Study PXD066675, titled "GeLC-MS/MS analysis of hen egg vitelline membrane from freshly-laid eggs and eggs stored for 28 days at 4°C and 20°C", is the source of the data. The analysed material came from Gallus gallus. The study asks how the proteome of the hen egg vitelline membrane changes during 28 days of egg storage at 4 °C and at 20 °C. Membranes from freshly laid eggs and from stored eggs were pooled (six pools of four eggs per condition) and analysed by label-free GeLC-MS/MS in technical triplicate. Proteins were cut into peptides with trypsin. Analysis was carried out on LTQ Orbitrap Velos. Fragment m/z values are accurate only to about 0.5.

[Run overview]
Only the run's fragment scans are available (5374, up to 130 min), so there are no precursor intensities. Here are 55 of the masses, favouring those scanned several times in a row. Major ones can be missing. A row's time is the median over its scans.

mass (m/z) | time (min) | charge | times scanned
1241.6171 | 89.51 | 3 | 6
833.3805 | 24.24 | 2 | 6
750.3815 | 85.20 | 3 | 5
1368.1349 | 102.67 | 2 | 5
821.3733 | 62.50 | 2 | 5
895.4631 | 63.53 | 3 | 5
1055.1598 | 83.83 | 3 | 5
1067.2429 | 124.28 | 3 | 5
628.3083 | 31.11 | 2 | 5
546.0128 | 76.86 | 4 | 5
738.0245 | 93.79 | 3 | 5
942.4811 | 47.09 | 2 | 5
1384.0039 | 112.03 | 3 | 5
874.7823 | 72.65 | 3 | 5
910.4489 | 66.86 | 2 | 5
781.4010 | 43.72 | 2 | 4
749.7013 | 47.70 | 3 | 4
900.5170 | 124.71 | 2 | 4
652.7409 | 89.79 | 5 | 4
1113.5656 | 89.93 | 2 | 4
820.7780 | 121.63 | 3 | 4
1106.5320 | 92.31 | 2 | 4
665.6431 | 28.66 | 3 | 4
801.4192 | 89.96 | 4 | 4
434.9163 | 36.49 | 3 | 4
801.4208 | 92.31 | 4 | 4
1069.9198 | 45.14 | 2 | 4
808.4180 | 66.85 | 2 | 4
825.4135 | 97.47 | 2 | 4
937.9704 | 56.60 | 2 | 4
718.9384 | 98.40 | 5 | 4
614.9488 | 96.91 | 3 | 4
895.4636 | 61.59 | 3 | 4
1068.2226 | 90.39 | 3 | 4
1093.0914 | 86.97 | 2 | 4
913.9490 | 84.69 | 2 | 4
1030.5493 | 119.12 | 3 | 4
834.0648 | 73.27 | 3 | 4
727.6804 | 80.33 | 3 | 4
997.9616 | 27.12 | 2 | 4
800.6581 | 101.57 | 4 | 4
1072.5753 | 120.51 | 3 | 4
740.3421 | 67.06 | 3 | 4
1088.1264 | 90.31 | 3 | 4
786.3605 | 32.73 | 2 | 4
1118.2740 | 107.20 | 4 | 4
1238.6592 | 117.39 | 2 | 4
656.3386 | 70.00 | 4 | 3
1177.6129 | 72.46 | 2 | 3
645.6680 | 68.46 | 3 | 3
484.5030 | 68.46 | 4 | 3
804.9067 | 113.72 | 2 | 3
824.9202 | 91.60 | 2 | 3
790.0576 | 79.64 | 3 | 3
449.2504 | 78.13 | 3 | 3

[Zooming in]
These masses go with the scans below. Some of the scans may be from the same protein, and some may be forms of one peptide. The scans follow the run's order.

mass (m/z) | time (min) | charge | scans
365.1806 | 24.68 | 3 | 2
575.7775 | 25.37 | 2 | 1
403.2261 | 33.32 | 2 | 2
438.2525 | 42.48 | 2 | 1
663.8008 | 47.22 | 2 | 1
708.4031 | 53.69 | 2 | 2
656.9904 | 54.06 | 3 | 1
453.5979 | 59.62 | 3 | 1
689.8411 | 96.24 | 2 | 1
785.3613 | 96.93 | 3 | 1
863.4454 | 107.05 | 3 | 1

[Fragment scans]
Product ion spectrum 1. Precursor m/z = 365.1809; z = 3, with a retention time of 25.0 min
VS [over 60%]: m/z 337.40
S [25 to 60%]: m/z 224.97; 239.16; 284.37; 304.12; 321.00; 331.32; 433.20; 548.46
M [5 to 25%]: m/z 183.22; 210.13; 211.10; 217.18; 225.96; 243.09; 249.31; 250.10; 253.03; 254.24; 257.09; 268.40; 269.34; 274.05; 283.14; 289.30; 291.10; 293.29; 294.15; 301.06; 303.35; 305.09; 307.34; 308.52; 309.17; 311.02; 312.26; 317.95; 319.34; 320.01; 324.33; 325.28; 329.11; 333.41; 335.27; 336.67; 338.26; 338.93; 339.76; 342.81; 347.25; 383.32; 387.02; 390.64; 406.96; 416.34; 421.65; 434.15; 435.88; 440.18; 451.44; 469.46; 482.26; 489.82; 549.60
Fragment assignments:
304.12	y(2) or b(2)
331.32	y(5)++ or b(5)++
433.20	y(3) or b(3)
Proposed peptides:
  RFEDLEER (high)

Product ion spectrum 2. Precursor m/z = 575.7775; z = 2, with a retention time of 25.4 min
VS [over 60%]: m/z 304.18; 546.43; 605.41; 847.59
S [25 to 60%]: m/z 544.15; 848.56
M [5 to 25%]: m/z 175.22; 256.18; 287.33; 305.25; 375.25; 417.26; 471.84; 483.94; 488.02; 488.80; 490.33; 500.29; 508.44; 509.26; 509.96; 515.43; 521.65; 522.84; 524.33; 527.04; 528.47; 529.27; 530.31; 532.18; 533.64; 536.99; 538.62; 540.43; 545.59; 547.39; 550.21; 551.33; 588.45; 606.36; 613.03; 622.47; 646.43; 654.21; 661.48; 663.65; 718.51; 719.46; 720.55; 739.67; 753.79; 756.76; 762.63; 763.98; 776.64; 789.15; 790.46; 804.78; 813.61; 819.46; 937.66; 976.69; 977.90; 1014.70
Fragment assignments: none made
Proposed peptides: unknown

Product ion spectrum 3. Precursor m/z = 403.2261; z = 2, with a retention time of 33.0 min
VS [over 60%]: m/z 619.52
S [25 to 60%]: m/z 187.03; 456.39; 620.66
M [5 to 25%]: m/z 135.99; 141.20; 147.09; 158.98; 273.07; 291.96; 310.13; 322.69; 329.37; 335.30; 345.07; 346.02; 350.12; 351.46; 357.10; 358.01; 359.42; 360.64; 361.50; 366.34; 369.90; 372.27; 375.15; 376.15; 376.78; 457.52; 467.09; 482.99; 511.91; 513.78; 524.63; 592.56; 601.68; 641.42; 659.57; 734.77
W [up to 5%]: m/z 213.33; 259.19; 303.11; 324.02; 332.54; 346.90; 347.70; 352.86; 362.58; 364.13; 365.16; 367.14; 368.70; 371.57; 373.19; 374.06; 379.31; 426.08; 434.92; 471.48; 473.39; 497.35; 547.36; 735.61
Fragment assignments:
135.99	Y immonium
147.09	y(1)
158.98	a(2)
187.03	b(2)
350.12	b(3)
359.42	y(3)
456.39	y(4)
457.52	y(4) isotope
619.52	y(5)
620.66	y(5) isotope
641.42	b(6)-H2O
659.57	b(6)
Proposed peptides:
  ADYPLVK (high)

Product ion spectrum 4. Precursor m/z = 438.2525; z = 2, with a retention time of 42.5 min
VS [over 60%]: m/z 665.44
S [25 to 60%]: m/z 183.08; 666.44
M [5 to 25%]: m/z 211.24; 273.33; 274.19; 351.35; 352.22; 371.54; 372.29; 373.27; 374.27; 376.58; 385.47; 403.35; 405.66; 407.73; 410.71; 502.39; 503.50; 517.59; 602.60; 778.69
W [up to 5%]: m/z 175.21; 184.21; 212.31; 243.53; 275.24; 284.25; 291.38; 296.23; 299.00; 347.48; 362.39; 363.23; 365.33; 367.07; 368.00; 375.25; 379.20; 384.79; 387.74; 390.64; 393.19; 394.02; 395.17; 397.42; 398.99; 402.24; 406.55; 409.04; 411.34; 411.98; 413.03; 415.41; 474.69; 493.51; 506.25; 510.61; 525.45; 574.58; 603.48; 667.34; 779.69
Fragment assignments:
175.21	y(1)
183.08	a(2)
211.24	b(2)
274.19	y(2)
374.27	b(3)
375.25	b(3) isotope
403.35	y(3)
502.39	y(4)
503.50	y(4) isotope
665.44	y(5)
666.44	y(5) isotope
Proposed peptides:
  PIYVEVR (very high)

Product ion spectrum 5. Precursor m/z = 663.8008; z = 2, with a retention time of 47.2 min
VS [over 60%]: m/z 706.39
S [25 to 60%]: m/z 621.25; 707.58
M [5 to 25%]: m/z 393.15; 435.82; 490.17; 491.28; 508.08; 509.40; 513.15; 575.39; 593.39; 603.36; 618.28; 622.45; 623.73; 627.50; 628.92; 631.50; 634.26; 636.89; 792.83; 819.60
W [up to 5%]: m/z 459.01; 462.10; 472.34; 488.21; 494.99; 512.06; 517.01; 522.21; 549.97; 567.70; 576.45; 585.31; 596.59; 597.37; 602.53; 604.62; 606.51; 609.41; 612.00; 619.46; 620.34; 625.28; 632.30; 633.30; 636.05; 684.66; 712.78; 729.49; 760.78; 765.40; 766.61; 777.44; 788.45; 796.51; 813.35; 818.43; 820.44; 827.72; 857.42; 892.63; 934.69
Fragment assignments:
393.15	b(4)
490.17	b(5)-H2O
491.28	b(5)-H2O isotope
508.08	b(5)
522.21	y(4)
603.36	b(6)-H2O
609.41	y(5)
621.25	b(6)
622.45	b(6) isotope
706.39	y(6)
707.58	y(6) isotope
Proposed peptides:
  YGGDDIPSSPYR (very high)

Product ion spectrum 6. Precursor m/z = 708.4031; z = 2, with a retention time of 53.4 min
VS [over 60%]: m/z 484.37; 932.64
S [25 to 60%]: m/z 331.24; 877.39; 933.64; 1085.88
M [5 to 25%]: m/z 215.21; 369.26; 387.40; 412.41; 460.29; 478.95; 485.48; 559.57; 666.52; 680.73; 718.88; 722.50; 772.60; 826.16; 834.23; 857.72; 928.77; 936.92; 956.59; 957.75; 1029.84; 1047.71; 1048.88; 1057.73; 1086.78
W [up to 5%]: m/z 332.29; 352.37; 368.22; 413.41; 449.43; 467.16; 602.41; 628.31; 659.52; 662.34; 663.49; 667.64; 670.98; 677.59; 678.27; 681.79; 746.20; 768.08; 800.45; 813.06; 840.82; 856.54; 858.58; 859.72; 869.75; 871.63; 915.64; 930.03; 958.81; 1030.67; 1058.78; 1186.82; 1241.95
Fragment assignments: none made
Proposed peptides: unidentified

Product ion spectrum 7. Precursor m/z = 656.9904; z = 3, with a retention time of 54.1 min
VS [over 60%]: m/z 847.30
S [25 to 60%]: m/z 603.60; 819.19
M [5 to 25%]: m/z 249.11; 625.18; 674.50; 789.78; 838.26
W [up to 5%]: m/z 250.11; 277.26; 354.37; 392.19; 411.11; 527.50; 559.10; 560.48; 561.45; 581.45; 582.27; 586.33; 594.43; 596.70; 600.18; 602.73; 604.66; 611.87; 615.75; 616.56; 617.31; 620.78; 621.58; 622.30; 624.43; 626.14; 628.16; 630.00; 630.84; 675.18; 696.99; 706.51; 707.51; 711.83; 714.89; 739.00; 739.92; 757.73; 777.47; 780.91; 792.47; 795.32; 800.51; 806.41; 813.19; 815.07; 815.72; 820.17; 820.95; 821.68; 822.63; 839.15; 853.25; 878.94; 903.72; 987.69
Fragment assignments:
249.11	a(2)
277.26	b(2)
594.43	a(5)
622.30	b(5)
625.18	y(11)++
674.50	y(12)++
706.51	y(6)
739.00	y(13)++
789.78	y(14)++
847.30	y(15)++
Proposed peptides:
  YIDTEVENAIN(+0.98)GVKQM(+15.99)K (moderate)
  YIDTEVENAINGVKQ(+0.98)M(+15.99)K (very low)
  YIDTEVEN(+0.98)AINGVKQM(+15.99)K (very low)
Same sequence; the site is what is uncertain.

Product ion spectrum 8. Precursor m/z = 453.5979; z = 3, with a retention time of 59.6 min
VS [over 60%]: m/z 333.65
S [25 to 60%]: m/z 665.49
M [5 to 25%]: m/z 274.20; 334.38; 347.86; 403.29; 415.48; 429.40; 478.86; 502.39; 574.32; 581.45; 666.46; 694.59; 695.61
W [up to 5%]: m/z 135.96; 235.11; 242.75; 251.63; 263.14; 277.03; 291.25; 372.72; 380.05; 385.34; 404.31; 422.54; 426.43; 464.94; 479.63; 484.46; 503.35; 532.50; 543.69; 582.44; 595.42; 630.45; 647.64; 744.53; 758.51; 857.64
Against scan 4, this peptide measures about 483.28 Da heavier. Shared peaks include scan 4's y(2), y(3), y(4) and y(5). Shifted by that mass: that scan's b(2) to 694.59 (b(6) here), b(3) to 857.64 (b(7) here).
Fragment assignments:
274.20	y(2)
291.25	b(5)++
333.65	y(5)++
347.86	b(6)++
403.29	y(3)
404.31	y(3) isotope
478.86	b(8)++
502.39	y(4)
503.35	y(4) isotope
543.69	b(9)++
581.45	b(5)
582.44	b(5) isotope
665.49	y(5)
666.46	y(5) isotope
694.59	b(6)
695.61	b(6) isotope
857.64	b(7)
Proposed peptides:
  VLRDPIYVEVR (very high)

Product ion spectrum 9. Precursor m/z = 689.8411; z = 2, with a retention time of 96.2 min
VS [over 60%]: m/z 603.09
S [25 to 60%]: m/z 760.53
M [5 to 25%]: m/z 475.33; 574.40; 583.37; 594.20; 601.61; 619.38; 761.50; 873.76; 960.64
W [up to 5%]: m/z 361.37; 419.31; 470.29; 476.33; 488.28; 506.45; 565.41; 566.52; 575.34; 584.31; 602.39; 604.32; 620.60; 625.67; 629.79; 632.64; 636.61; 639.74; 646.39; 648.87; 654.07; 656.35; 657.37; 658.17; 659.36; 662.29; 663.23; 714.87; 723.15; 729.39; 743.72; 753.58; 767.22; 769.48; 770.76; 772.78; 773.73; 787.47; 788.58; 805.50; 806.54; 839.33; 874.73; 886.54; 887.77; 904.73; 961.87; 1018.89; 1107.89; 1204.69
Fragment assignments:
361.37	y(3)
475.33	y(4)
476.33	y(4) isotope
574.40	y(5)
575.34	y(5) isotope
594.20	y(10)-H2O++
603.09	y(10)++
619.38	b(6)
760.53	y(6)
761.50	y(6) isotope
787.47	b(7)-H2O
805.50	b(7)
806.54	b(7) isotope
904.73	b(8)
960.64	y(8)
Proposed peptides:
  SSPFSIWVNGER (very high)

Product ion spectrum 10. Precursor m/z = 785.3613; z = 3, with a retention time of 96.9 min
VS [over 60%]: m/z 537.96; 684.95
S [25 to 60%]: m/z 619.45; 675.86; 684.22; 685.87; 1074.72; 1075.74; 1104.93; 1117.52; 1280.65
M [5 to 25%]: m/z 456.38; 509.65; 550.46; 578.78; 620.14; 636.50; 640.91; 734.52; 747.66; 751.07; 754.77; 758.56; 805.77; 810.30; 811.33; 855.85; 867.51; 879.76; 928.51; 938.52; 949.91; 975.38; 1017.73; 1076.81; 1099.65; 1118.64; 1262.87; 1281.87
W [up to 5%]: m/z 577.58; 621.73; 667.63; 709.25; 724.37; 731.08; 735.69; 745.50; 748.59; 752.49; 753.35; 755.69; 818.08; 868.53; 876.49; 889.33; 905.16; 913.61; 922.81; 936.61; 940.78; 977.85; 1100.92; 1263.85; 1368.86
Fragment assignments:
456.38	y(4)
537.96	y(9)++
619.45	y(5)
640.91	b(11)++
734.52	y(6)
735.69	y(6) isotope
752.49	a(7)
867.51	b(8)
949.91	b(16)++
1074.72	y(9)
1075.74	y(9) isotope
1099.65	b(10)-H2O
1104.93	b(19)++
1117.52	b(10)
1118.64	b(10) isotope
1280.65	b(11)
Proposed peptides:
  IATDESYSSYYPD(+57.02)ADYPLVK (low)

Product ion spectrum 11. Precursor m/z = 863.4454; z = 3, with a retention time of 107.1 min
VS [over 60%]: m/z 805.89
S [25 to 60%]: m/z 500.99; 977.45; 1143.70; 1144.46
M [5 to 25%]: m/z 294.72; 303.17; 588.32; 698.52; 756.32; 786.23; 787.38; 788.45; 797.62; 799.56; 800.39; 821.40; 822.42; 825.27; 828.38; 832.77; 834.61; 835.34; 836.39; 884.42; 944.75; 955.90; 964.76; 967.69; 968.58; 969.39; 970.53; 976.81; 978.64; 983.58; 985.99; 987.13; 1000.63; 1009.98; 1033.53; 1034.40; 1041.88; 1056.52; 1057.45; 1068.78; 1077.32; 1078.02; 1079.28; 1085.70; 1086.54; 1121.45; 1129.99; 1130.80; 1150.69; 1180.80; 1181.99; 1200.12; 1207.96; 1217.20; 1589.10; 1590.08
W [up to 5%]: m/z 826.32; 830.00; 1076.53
Fragment assignments:
294.72	y(4)++
303.17	y(2)
500.99	y(8)++
588.32	y(4)
805.89	y(20)+++ or b(21)+++
976.81	y(16)-H2O++
983.58	y(8)-NH3
985.99	y(16)++
1000.63	y(8)
1079.28	b(19)++
1085.70	y(18)++
1143.70	b(20)++
1207.96	y(20)++ or b(21)++
Proposed peptides:
  SSPFSIWVNGERIDALLDREQR (high)

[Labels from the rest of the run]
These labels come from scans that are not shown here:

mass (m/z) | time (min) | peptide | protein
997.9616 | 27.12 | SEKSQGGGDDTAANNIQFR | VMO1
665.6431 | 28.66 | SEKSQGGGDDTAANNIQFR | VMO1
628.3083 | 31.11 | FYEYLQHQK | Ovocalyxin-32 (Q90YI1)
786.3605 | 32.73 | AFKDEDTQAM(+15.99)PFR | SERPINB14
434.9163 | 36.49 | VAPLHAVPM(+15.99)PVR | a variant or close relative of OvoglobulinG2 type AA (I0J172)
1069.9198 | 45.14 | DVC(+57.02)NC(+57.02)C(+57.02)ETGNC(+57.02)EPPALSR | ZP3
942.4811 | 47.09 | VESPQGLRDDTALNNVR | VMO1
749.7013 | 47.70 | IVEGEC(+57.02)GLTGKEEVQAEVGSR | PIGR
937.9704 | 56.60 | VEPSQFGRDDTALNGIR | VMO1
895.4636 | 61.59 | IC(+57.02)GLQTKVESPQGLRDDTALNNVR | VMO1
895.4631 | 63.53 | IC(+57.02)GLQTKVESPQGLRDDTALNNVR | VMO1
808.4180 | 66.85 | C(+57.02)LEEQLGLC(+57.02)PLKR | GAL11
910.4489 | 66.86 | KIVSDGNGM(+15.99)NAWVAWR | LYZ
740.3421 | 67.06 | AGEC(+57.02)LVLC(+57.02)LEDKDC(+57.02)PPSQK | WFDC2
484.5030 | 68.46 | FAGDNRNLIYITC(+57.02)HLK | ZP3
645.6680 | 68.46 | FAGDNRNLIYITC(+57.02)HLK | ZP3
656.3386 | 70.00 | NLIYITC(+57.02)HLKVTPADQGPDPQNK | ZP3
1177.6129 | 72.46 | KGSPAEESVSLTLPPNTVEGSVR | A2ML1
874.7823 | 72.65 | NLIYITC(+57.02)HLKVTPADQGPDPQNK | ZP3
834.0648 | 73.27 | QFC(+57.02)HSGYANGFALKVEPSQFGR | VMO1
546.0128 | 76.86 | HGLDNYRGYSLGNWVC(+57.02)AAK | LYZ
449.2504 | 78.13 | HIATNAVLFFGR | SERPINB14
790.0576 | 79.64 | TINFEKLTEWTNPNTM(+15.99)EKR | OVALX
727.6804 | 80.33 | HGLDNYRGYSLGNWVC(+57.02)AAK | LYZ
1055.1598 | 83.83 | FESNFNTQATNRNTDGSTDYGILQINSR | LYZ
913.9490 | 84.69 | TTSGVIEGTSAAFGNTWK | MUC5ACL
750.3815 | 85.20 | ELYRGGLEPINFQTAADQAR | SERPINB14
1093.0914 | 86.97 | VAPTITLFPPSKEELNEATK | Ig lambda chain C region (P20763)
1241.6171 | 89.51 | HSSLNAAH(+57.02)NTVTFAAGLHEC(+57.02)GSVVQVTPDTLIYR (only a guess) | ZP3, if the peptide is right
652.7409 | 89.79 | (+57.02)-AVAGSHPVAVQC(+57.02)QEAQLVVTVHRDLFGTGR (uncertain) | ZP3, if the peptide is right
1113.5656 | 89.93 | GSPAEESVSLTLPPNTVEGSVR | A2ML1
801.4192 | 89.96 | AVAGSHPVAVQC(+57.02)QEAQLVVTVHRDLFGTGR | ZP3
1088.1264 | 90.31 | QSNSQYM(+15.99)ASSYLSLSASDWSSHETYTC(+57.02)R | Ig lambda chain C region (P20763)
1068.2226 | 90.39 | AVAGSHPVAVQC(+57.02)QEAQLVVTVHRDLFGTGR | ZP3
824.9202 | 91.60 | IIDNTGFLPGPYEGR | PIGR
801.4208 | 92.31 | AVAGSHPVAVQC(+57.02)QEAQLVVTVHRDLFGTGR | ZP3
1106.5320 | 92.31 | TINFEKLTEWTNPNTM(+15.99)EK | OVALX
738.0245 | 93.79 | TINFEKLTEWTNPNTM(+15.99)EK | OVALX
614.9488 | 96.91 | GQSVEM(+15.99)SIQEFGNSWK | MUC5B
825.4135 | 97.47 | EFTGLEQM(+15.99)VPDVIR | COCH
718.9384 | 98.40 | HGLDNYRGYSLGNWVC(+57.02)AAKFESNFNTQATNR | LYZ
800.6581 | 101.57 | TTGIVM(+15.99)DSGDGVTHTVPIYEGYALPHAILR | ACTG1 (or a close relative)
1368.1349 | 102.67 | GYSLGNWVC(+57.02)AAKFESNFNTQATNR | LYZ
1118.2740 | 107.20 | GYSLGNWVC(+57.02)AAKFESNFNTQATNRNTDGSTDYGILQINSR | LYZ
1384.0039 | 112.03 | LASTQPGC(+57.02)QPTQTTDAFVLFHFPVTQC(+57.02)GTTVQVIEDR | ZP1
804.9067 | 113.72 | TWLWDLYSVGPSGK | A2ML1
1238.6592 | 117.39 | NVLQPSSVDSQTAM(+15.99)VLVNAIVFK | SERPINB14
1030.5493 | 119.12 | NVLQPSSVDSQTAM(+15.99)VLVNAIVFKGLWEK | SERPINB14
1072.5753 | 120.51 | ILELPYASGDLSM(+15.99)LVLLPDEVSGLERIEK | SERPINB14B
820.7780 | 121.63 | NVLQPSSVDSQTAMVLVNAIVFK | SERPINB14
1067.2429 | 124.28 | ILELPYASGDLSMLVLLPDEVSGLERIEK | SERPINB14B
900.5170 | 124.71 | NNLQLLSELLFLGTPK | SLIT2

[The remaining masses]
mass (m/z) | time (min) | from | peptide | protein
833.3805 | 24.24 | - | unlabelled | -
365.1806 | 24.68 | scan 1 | RFEDLEER | CLU
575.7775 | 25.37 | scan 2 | unlabelled | -
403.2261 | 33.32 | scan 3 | ADYPLVK | ZP1
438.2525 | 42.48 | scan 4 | PIYVEVR | ZP1
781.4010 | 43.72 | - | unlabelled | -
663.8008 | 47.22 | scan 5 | YGGDDIPSSPYR | FLNB
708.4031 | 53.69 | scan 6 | unlabelled | -
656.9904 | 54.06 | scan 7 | YIDTEVENAIN(+0.98)GVKQM(+15.99)K (site uncertain) | CLU
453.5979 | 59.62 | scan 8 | VLRDPIYVEVR | ZP1
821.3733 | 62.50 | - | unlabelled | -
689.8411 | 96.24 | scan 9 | SSPFSIWVNGER | CLU
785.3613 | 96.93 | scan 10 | IATDESYSSYYPD(+57.02)ADYPLVK (only a guess) | ZP1, if the peptide is right
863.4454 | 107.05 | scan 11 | SSPFSIWVNGERIDALLDREQR | CLU

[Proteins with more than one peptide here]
- Scans 1, 7, 9 and 11: 4 peptides of Clusterin (CLU, A0A8V0Y0J2). These scans cover residues 92-108, 198-219 and 223-230 of its 503 residues.
- Scans 3, 4 and 8: 3 peptides of Zona pellucida glycoprotein 1 (ZP1, A0A8V0Z7G6). These scans cover residues 835-852 of its 1100 residues. Scan 10 may belong here too.